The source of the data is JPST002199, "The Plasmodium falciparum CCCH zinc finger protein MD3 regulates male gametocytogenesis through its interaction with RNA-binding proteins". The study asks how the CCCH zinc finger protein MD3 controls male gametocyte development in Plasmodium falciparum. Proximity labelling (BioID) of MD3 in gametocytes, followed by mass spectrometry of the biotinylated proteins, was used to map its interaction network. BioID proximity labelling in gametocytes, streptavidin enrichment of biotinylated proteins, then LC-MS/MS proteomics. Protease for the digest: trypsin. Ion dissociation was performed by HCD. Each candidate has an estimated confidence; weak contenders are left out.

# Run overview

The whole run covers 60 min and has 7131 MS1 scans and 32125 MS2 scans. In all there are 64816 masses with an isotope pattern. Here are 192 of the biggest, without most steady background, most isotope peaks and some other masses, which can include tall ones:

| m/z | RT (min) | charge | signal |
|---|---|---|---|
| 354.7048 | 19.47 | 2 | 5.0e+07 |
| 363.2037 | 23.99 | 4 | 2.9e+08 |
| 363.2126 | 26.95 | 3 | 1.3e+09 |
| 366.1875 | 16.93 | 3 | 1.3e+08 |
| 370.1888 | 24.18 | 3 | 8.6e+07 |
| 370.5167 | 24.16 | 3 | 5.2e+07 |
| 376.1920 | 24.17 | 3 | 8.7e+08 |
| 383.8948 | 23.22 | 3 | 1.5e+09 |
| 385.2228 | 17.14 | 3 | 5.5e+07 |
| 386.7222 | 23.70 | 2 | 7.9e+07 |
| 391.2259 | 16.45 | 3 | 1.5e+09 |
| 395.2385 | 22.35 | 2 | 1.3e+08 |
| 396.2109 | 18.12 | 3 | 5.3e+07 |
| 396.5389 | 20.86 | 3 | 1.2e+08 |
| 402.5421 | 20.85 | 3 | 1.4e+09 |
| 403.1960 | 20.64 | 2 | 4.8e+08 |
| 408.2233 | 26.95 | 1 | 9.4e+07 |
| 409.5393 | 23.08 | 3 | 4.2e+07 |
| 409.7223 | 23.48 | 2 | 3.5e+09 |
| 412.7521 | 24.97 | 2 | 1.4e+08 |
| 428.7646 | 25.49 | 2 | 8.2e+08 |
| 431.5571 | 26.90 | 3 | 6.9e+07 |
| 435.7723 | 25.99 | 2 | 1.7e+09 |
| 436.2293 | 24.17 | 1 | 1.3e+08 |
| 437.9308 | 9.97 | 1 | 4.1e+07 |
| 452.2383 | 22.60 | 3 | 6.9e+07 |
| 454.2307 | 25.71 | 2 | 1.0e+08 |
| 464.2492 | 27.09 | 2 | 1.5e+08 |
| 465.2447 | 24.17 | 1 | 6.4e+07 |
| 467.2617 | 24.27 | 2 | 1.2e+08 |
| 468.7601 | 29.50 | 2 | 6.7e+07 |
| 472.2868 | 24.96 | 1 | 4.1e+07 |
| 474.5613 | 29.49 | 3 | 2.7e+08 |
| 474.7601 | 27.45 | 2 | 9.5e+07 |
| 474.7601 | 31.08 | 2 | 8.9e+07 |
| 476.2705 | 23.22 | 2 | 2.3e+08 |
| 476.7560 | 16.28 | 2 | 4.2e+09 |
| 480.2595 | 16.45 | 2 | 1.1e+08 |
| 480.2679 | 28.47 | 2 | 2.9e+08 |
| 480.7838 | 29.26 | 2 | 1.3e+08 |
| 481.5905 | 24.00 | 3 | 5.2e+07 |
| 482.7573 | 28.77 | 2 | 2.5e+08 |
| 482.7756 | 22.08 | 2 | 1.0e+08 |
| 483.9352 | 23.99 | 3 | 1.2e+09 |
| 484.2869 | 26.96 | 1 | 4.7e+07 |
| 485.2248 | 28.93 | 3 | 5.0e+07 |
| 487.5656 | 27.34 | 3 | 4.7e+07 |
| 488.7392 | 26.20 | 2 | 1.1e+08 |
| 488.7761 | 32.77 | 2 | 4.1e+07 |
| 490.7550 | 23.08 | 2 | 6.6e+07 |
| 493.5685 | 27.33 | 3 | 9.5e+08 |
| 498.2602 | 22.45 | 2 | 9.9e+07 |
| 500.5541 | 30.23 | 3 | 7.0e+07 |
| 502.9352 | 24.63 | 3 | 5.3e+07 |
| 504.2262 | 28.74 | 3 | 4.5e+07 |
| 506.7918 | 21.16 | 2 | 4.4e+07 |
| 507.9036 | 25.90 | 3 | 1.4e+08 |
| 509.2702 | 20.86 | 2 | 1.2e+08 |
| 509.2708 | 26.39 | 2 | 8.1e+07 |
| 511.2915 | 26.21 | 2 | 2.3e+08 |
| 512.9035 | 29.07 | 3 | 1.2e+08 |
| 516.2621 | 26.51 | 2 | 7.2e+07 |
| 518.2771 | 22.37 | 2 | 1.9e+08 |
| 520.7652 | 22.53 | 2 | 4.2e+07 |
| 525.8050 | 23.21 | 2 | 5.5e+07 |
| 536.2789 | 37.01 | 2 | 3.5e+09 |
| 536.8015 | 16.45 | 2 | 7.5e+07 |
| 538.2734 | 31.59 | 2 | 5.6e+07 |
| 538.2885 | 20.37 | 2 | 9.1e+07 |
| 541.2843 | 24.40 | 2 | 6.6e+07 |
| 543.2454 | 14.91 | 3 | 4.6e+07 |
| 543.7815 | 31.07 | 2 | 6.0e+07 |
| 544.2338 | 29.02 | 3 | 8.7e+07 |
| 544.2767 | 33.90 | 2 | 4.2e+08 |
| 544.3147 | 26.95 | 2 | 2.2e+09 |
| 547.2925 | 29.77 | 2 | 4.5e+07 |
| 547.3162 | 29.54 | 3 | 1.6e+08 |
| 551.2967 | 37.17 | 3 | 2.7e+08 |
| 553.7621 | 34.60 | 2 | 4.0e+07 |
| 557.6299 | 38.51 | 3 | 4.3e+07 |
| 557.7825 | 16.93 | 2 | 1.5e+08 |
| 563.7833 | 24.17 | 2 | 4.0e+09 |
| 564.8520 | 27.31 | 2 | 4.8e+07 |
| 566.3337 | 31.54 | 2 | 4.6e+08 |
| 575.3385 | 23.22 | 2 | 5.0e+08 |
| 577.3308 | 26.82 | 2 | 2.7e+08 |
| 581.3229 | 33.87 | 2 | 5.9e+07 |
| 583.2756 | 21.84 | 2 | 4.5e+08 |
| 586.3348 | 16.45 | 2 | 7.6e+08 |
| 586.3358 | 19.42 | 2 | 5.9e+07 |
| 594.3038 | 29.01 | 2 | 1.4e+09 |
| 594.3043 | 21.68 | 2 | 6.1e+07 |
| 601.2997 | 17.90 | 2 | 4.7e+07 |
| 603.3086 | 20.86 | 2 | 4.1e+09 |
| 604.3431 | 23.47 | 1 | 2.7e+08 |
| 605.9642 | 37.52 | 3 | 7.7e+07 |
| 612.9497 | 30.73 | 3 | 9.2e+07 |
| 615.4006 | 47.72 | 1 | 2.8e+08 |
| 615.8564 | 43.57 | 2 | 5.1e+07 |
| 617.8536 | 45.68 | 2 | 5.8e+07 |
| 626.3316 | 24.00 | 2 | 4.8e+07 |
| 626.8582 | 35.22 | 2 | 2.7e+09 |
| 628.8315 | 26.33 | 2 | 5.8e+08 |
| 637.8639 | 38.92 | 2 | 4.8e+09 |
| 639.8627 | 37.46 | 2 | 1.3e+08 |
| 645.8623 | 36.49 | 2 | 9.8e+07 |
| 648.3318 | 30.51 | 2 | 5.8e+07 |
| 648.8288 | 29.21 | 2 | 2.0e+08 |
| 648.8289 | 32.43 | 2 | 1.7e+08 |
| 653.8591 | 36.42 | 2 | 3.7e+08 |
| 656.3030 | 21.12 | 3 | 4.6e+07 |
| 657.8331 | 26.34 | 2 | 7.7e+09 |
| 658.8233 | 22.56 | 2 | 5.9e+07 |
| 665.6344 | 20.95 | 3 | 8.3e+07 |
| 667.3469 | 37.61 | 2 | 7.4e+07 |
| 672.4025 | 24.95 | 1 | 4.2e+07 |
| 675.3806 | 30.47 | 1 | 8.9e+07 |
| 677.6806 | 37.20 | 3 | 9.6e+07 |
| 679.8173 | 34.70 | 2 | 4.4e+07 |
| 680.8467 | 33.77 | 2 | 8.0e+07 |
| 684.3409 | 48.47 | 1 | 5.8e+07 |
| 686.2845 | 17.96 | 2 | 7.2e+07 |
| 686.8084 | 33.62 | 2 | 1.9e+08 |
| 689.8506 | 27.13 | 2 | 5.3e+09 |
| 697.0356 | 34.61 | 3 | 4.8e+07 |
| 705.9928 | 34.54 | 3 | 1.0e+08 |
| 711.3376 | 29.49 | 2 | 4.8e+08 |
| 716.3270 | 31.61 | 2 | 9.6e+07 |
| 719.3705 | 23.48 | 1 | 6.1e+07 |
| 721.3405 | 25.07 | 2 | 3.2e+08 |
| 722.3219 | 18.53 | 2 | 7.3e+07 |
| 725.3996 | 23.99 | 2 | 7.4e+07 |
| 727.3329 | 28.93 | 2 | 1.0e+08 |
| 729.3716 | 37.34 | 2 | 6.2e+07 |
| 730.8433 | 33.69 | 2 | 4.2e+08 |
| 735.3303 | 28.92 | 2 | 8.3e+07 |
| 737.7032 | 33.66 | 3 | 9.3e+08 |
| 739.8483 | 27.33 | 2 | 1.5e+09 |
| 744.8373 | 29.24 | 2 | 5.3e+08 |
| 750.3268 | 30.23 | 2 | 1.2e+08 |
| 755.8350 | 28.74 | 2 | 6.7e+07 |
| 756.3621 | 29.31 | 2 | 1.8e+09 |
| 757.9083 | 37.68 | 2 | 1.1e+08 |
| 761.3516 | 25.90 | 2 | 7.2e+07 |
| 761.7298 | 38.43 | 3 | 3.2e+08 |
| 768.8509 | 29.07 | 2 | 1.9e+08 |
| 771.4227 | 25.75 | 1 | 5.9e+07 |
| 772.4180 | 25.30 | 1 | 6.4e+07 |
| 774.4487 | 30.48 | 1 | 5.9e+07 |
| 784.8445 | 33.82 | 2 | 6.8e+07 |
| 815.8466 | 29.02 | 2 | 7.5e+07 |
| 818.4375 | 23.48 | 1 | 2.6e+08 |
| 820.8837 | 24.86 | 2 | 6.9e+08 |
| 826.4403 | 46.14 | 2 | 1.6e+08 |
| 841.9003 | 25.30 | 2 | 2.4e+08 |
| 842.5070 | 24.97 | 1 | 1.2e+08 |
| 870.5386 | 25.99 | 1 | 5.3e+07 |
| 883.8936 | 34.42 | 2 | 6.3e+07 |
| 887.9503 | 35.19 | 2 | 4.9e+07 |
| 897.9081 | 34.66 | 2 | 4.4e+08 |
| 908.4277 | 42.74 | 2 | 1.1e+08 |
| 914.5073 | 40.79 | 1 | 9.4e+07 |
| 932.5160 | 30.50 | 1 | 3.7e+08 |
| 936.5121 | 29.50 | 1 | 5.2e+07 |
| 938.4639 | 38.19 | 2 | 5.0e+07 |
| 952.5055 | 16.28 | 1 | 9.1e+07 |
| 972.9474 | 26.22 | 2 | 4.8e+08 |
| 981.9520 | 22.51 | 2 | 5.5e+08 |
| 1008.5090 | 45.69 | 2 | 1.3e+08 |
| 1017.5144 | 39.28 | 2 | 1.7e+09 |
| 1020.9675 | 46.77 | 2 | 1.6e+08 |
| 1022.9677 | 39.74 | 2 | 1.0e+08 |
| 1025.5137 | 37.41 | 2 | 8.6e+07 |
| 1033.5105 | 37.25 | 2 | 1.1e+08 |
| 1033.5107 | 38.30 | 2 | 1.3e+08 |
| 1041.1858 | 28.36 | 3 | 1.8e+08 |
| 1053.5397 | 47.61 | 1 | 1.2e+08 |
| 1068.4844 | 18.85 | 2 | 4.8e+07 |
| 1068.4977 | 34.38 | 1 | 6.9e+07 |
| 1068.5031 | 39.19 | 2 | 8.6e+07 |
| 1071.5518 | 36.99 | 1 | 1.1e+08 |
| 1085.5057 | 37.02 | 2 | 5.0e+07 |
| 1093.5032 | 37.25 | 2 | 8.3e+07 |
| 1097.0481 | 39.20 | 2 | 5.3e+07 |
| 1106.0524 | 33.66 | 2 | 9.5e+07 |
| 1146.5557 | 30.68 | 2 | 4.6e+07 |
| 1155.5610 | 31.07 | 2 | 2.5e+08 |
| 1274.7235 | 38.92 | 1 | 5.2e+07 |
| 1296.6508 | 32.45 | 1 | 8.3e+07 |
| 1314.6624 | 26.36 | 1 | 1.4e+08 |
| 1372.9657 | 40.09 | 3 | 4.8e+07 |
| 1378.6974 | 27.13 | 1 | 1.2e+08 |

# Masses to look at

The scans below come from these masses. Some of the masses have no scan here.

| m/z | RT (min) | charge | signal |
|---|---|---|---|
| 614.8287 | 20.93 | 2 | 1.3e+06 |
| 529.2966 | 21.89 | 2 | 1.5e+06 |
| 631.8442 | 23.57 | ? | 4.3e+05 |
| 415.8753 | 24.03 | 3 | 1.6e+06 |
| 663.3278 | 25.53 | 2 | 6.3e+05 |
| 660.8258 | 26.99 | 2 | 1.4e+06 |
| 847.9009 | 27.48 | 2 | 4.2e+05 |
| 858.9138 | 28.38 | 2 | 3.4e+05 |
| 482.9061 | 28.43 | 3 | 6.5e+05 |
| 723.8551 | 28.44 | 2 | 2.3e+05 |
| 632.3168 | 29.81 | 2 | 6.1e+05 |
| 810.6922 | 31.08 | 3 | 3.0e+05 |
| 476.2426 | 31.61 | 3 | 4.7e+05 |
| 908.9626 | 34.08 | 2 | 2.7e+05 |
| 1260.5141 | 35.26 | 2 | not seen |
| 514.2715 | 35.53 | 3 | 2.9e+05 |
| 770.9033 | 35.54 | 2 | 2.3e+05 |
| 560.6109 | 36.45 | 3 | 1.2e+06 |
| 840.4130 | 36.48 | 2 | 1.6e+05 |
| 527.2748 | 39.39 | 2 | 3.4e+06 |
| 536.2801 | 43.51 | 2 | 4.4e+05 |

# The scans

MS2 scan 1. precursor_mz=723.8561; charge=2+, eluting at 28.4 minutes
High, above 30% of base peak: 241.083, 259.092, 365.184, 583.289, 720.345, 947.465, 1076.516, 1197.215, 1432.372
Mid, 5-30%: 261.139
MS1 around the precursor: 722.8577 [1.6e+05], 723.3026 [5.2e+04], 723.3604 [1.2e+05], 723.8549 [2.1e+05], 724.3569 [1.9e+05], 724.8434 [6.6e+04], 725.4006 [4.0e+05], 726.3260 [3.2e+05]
Explained peaks: 241.083 b(2)-H2O | 259.092 b(2) | 365.184 y(3) | 583.289 y(5) | 720.345 y(6) | 947.465 y(8)
Ranking:
1. EELQNIHAFSMK - 90%

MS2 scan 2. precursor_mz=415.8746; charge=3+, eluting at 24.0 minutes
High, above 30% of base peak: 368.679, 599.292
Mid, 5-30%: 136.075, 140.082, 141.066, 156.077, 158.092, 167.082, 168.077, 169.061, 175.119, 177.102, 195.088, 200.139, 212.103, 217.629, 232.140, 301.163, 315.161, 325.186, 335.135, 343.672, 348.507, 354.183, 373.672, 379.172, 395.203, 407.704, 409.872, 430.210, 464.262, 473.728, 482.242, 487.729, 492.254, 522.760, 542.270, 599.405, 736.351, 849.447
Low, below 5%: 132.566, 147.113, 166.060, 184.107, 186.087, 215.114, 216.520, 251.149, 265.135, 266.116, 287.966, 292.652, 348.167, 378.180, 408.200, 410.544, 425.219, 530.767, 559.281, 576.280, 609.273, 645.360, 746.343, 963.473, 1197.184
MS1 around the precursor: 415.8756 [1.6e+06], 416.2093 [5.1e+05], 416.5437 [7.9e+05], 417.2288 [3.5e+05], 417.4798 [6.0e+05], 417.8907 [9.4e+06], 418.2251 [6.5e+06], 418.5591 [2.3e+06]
Explained peaks: 136.075 immonium Y | 158.092 a(2) | 168.077 b(2)-H2O | 169.061 b(2)-NH3 | 175.119 y(1) | 184.107 internal PN-CO | 186.087 b(2) | 195.088 internal HG | 212.103 internal PN | 215.114 y(2)-NH3 | 232.140 y(2) | 251.149 internal LH | 266.116 b(3)-NH3 | 315.161 b(6)-H2O++ | 325.186 internal PNL | 343.672 b(7)-H2O++ | 354.183 y(9)+++ | 368.679 y(6)++ | 378.180 y(3)-NH3 | 379.172 b(4)-H2O | 395.203 y(3) | 409.872 precursor-H2O+++ | 425.219 y(7)++ | 473.728 y(8)-NH3++ | 482.242 y(8)++ | 492.254 b(5)-H2O | 530.767 y(9)++ | 542.270 y(4) | 559.281 y(10)++ | 599.292 y(5) | 736.351 y(6) | 963.473 y(8)
Ranking:
1. QGPNLHGFYGR - 99%

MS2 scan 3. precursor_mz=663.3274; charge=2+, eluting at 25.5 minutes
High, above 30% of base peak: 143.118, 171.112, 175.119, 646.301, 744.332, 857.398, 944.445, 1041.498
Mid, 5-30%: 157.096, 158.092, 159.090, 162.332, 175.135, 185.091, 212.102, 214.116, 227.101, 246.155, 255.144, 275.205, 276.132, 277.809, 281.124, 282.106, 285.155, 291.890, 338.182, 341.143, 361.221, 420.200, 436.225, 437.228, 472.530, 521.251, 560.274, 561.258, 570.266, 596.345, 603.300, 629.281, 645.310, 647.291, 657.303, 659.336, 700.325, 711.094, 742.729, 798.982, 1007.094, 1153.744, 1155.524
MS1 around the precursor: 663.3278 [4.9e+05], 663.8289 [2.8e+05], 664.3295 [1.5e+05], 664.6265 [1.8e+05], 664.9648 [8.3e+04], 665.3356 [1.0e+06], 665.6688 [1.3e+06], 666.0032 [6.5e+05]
Explained peaks: 143.118 a(2) | 157.096 internal PS-CO | 158.092 y(1)-NH3 | 171.112 b(2) | 175.119 y(1) | 185.091 internal PS | 212.102 internal NP | 214.116 internal VN | 285.155 b(3) | 338.182 y(2) | 420.200 y(7)-H2O++ | 521.251 y(9)++ | 570.266 y(4) | 657.303 y(5) | 744.332 y(6) | 944.445 y(8) | 1041.498 y(9) | 1155.524 y(10)
Ranking:
1. AVNPSISSTMYR - 99%

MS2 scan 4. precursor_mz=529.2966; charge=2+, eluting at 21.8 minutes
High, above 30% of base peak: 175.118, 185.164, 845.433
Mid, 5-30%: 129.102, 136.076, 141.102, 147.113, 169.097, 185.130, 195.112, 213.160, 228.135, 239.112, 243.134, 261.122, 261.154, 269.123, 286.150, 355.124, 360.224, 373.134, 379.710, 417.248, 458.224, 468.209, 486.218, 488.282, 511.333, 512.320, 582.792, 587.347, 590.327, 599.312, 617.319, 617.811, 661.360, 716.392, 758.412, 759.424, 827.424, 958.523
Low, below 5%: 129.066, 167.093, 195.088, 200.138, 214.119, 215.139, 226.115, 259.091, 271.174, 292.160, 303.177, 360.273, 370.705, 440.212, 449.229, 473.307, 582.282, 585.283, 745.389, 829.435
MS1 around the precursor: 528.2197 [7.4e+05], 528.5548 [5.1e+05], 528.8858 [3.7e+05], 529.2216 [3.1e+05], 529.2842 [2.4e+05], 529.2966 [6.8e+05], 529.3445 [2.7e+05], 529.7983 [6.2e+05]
Explained peaks: 129.102 y(1)-H2O | 147.113 y(1) | 185.164 a(2) | 200.138 internal NI-CO | 213.160 b(2) | 214.119 internal VN | 215.139 internal IE-CO | 228.135 internal NI | 243.134 internal IE | 259.091 internal EE | 261.154 y(2) | 355.124 internal EEN-H2O | 360.224 y(3) | 373.134 internal EEN | 473.307 y(4) | 486.218 internal IEEN | 585.283 b(5) | 587.347 y(5) | 716.392 y(6) | 827.424 y(7)-H2O | 845.433 y(7) | 958.523 y(8)
Ranking:
1. VIEENIVNK - 99%

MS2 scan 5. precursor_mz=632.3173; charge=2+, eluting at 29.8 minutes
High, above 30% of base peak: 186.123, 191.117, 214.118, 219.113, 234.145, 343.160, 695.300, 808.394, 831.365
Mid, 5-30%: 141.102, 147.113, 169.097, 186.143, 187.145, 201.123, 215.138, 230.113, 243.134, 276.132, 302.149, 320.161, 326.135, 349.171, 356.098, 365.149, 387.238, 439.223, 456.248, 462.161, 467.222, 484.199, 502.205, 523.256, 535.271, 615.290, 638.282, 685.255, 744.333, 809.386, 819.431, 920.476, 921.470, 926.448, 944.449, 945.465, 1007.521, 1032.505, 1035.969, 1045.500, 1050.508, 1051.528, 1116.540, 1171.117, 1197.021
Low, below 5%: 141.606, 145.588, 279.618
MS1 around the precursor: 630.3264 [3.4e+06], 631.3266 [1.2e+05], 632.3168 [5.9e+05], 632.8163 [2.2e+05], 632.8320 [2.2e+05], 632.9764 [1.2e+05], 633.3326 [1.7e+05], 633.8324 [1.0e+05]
Explained peaks: 147.113 y(1) | 186.123 a(2) | 214.118 b(2) | 215.138 internal EL-CO | 234.145 y(2) | 243.134 internal EL | 326.135 b(3)-NH3 | 343.160 b(3) | 349.171 y(3) | 439.223 b(4)-NH3 | 456.248 b(4) | 535.271 y(5) | 638.282 y(6) | 695.300 y(7) | 808.394 y(8) | 921.470 y(9) | 1032.505 y(10)-H2O | 1050.508 y(10)
Ranking:
1. NVELIGCSVDSK - 99%

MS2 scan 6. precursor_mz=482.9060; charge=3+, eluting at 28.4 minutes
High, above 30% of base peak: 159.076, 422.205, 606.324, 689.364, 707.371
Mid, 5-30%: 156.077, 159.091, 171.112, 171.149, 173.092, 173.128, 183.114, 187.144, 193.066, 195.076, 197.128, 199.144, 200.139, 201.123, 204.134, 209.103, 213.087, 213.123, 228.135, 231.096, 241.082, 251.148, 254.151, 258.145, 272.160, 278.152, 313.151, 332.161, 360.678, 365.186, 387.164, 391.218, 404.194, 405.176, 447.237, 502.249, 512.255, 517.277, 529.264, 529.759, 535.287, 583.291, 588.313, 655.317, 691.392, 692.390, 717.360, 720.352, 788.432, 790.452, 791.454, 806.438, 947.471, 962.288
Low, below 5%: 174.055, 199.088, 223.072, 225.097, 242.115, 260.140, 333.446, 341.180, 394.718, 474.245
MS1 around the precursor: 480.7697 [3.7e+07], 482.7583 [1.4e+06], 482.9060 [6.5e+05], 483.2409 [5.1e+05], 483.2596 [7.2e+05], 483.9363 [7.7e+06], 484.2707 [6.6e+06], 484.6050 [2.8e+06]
Same neutral mass as scan 1, at another charge and at about the same time. The peaks in common include scan 1's y(3), y(5), y(6) and y(8).
Explained peaks: 231.096 a(2) | 241.082 b(2)-H2O | 278.152 y(2) | 360.678 y(6)++ | 365.186 y(3) | 474.245 y(8)++ | 512.255 y(4) | 529.264 y(9)-H2O++ | 529.759 y(9)-NH3++ | 583.291 y(5) | 720.352 y(6) | 947.471 y(8)
Ranking:
1. EELQNIHAFSMK - 90%

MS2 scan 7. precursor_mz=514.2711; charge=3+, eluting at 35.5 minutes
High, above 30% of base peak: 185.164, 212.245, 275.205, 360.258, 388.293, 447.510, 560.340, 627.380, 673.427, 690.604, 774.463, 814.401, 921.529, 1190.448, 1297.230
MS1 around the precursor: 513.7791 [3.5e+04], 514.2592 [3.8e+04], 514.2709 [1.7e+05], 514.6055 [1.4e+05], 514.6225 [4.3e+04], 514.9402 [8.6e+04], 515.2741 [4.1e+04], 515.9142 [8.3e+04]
Explained peaks: 275.205 y(2) | 388.293 y(3) | 560.340 y(5) | 673.427 y(6) | 774.463 y(7) | 921.529 y(8)
Ranking:
1. NNYDIFTLGDIKK - 99%

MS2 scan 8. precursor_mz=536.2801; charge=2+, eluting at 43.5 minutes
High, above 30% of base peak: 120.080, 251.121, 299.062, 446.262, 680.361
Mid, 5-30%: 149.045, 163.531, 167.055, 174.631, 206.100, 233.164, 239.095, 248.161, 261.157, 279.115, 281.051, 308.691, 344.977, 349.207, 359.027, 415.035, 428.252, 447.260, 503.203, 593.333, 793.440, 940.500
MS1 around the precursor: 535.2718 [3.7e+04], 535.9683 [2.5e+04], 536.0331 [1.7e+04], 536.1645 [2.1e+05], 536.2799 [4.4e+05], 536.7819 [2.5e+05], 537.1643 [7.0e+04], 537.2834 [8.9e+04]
Explained peaks: 120.080 immonium F | 233.164 internal FL-CO | 248.161 y(2) | 251.121 a(2) | 261.157 internal FL | 279.115 b(2) | 349.207 y(3) | 428.252 y(4)-H2O | 446.262 y(4) | 593.333 y(5) | 680.361 y(6) | 793.440 y(7) | 940.500 y(8)
Ranking:
1. MFLSFPTTK - 99%

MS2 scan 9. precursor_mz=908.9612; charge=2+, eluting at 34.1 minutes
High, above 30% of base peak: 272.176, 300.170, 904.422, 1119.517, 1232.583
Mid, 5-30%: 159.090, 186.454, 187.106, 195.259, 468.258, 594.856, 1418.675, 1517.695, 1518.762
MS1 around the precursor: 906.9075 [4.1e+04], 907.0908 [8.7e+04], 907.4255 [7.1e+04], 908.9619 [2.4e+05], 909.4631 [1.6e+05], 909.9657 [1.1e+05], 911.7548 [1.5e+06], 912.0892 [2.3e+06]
Explained peaks: 159.090 immonium W | 187.106 internal VS | 272.176 a(2) | 300.170 b(2) | 468.258 b(4)-H2O | 904.422 y(8) | 1119.517 y(10) | 1232.583 y(11) | 1418.675 y(13)
Ranking:
1. LWVSVITNGTQNNNEK - 90%

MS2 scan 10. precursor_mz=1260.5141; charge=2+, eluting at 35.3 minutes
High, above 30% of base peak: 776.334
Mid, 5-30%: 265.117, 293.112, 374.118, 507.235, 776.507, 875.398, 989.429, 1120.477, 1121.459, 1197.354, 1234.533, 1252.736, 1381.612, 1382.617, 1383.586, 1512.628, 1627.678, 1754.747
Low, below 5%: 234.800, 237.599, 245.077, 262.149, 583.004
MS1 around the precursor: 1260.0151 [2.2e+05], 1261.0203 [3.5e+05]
Explained peaks: 245.077 internal DE | 262.149 y(2) | 265.117 a(2) | 293.112 b(2) | 374.118 internal DEE | 507.235 y(4) | 776.334 y(7) | 875.398 y(8) | 989.429 y(9) | 1120.477 y(10) | 1234.533 y(11) | 1381.612 y(12) | 1382.617 y(12) isotope | 1512.628 y(13) | 1754.747 y(15)
Ranking:
1. EYVDEEQNMFNMNVPGDNMSR selected as M+1 - 90%
2. EYVDEEQN(deam)MFNMNVPGDNMSR - 5%

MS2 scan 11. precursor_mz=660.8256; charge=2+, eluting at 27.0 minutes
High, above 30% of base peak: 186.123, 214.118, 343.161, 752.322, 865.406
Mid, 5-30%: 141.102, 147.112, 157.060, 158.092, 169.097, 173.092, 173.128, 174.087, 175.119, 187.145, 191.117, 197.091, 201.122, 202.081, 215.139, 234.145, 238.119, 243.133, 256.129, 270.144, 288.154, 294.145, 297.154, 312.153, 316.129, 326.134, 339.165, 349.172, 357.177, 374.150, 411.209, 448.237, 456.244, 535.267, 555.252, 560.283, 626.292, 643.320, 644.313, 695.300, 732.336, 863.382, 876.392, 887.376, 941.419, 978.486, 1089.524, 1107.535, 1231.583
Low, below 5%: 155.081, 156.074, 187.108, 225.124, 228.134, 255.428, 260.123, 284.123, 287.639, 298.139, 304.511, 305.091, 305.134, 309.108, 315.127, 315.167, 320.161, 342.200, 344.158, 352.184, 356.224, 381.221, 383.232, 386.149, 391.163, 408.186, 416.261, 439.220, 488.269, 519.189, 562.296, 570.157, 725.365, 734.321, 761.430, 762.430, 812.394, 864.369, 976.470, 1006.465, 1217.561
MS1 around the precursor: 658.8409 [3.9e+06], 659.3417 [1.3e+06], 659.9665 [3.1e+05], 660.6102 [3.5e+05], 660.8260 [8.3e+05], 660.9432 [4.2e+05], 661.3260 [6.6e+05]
Against scan 5, the neutral mass is about 57.02 Da heavier. The peaks in common include scan 5's b(2), b(3), b(4), y(1), y(2), y(3) and y(5). Shifted by that mass: that scan's y(6) to 695.300, y(7) to 752.322, y(8) to 865.406, y(9) to 978.486, y(10) to 1107.535.
Explained peaks: 147.112 y(1) | 169.097 internal SV-H2O | 186.123 a(2) | 187.108 internal SV | 197.091 b(2)-NH3 | 214.118 b(2) | 215.139 internal EL-CO | 225.124 internal EL-H2O | 234.145 y(2) | 243.133 internal EL | 305.091 internal GC(cam)S | 315.167 a(3) | 326.134 b(3)-NH3 | 342.200 internal VEL | 343.161 b(3) | 349.172 y(3) | 439.220 b(4)-NH3 | 448.237 y(4) | 456.244 b(4) | 535.267 y(5) | 695.300 y(6) | 734.321 y(7)-H2O | 752.322 y(7) | 865.406 y(8) | 978.486 y(9) | 1089.524 y(10)-H2O | 1107.535 y(10)
Ranking:
1. NVELIGC(cam)SVDSK - 99%
Probable second peptide in the scan: QC(cam)DNC(cam)APGTLMASHFDR (3+), giving 175.119 y(1) | 732.336 y(6) | 863.382 y(7) | 976.470 y(8) | 1231.583 y(11)

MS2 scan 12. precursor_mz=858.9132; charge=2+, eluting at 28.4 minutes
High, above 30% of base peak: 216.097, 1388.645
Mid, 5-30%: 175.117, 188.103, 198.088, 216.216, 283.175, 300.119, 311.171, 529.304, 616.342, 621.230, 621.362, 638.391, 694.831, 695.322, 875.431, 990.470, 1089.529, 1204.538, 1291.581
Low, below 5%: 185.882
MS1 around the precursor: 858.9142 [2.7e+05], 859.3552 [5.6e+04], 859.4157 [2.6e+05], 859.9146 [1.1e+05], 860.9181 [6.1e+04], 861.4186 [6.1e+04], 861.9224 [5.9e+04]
Explained peaks: 175.117 y(1) | 188.103 a(2) | 198.088 b(2)-H2O | 216.097 b(2) | 300.119 internal PSD | 311.171 b(3)-H2O | 529.304 y(5) | 616.342 y(6) | 694.831 y(13)++ | 875.431 y(8) | 990.470 y(9) | 1089.529 y(10) | 1291.581 y(12) | 1388.645 y(13)
Ranking:
1. NTIPSDVDC(cam)VSPSGIR - 99%

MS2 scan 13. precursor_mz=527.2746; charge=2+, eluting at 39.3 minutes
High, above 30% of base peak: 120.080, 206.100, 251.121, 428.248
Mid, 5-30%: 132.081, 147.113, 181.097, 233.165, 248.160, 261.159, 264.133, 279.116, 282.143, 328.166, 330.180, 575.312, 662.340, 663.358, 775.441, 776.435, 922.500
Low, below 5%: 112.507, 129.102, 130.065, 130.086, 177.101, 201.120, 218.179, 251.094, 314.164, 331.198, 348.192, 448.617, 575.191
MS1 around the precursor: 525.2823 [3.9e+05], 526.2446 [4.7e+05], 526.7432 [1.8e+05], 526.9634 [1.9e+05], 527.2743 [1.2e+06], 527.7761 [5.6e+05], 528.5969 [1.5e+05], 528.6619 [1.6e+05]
Relative to scan 8, this peptide measures about 18.01 Da lighter. Recurring here: scan 8's b(2) and y(2). Moved by the same mass: that scan's y(3) to 331.198, y(4) to 428.248, y(5) to 575.312, y(6) to 662.340, y(7) to 775.441.
Explained peaks: 120.080 immonium F | 129.102 y(1)-H2O | 130.086 y(1)-NH3 | 147.113 y(1) | 181.097 internal PT(-h2o) | 233.165 internal FL-CO | 248.160 y(2) | 251.121 a(2) | 261.159 internal FL | 264.133 internal PT(-h2o)T-H2O | 279.116 b(2) | 282.143 internal PT(-h2o)T | 328.166 internal FPT(-h2o) | 330.180 internal FLS-H2O | 331.198 y(3) | 348.192 internal FLS | 428.248 y(4) | 575.312 y(5) | 662.340 y(6) | 775.441 y(7) | 922.500 y(8)
Ranking:
1. MFLSFPT(-h2o)TK - 85%
2. another sequence or form - 15%

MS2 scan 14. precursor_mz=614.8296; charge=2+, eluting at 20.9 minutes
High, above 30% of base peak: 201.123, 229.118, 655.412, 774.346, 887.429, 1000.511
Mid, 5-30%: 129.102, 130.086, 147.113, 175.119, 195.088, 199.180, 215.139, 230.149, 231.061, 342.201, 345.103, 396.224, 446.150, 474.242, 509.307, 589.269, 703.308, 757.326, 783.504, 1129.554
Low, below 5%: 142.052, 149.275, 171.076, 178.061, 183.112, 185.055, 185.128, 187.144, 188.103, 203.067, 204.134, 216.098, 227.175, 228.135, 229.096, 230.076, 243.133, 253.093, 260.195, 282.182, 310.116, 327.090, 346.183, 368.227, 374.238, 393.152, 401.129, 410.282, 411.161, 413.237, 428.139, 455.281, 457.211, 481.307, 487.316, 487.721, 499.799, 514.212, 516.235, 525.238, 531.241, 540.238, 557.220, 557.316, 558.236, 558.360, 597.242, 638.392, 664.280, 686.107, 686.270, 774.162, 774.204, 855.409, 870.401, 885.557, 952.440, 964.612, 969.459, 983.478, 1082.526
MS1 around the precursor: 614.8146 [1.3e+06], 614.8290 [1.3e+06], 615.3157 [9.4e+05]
Explained peaks: 129.102 y(1)-H2O | 130.086 y(1)-NH3 | 147.113 y(1) | 203.067 a(2) | 231.061 b(2) | 260.195 y(2) | 327.090 b(3)-H2O | 345.103 b(3) | 374.238 y(3) | 428.139 b(4)-H2O | 446.150 b(4) | 487.316 y(4) | 499.799 y(9)++ | 557.220 b(5)-NH3 | 557.316 y(10)++ | 558.360 y(5) | 638.392 y(6)-NH3 | 655.412 y(6) | 783.504 y(7) | 855.409 b(8) | 952.440 b(9)-NH3 | 969.459 b(9) | 1082.526 b(10)
Ranking:
1. DDNTKPALNIK - 99%
Probable second peptide in the scan: VEIIANDQGNR (2+), giving 175.119 y(1) | 229.118 b(2) | 342.201 b(3) | 346.183 y(3) | 455.281 b(4) | 474.242 y(4) | 589.269 y(5) | 703.308 y(6) | 774.346 y(7) | 887.429 y(8) | 1000.511 y(9) | 1129.554 y(10)

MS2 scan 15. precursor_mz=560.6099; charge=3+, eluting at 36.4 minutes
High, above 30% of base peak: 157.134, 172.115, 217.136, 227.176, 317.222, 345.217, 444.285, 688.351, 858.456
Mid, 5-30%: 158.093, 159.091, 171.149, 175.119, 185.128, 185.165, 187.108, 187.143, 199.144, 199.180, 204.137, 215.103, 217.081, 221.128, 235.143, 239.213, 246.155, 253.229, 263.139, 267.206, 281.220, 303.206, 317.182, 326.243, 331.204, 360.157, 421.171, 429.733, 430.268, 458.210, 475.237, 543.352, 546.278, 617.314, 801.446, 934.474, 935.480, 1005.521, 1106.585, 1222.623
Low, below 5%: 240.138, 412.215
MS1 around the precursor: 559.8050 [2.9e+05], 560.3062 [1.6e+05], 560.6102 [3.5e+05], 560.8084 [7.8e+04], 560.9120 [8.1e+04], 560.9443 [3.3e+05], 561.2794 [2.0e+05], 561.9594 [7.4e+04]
Explained peaks: 158.093 y(1)-NH3 | 175.119 y(1) | 217.136 a(2) | 360.157 b(3) | 421.171 internal DTFG | 429.733 y(8)++ | 458.210 y(3)-NH3 | 475.237 y(3) | 546.278 y(4) | 617.314 y(5) | 688.351 y(6) | 801.446 y(7) | 858.456 y(8) | 1005.521 y(9) | 1106.585 y(10)
Ranking:
1. MLDVDTFGIAAAHYR - 99%

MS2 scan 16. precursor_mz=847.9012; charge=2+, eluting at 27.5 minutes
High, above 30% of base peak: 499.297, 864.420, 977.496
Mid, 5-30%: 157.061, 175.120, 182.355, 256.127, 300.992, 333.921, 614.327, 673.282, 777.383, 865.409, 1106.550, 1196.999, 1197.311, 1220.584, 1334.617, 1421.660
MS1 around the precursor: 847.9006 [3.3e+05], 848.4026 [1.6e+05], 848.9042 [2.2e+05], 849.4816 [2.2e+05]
Explained peaks: 157.061 b(2)-H2O | 175.120 y(1) | 256.127 b(3)-H2O | 499.297 y(4) | 614.327 y(5) | 777.383 y(6) | 864.420 y(7) | 977.496 y(8) | 1106.550 y(9) | 1220.584 y(10) | 1334.617 y(11) | 1421.660 y(12)
Ranking:
1. SSVSNNELSYDPINR - 99%

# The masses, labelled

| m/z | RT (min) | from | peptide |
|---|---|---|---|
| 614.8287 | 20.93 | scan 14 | DDNTKPALNIK |
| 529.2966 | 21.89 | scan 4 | VIEENIVNK |
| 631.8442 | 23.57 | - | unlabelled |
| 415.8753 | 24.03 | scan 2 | QGPNLHGFYGR |
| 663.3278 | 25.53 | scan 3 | AVNPSISSTMYR |
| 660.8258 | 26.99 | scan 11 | NVELIGC(cam)SVDSK |
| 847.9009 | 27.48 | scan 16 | SSVSNNELSYDPINR |
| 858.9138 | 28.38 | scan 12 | NTIPSDVDC(cam)VSPSGIR |
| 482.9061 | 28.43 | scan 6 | EELQNIHAFSMK |
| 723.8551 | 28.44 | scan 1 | EELQNIHAFSMK |
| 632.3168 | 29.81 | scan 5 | NVELIGCSVDSK |
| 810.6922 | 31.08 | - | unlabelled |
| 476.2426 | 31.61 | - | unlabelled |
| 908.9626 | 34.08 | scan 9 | LWVSVITNGTQNNNEK |
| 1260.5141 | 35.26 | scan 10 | EYVDEEQNMFNMNVPGDNMSR selected as M+1 |
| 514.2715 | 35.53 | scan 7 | NNYDIFTLGDIKK |
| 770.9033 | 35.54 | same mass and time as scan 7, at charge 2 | NNYDIFTLGDIKK |
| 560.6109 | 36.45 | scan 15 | MLDVDTFGIAAAHYR |
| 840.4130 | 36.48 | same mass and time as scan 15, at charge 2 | MLDVDTFGIAAAHYR |
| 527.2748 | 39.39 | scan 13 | MFLSFPT(-h2o)TK |
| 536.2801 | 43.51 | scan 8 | MFLSFPTTK |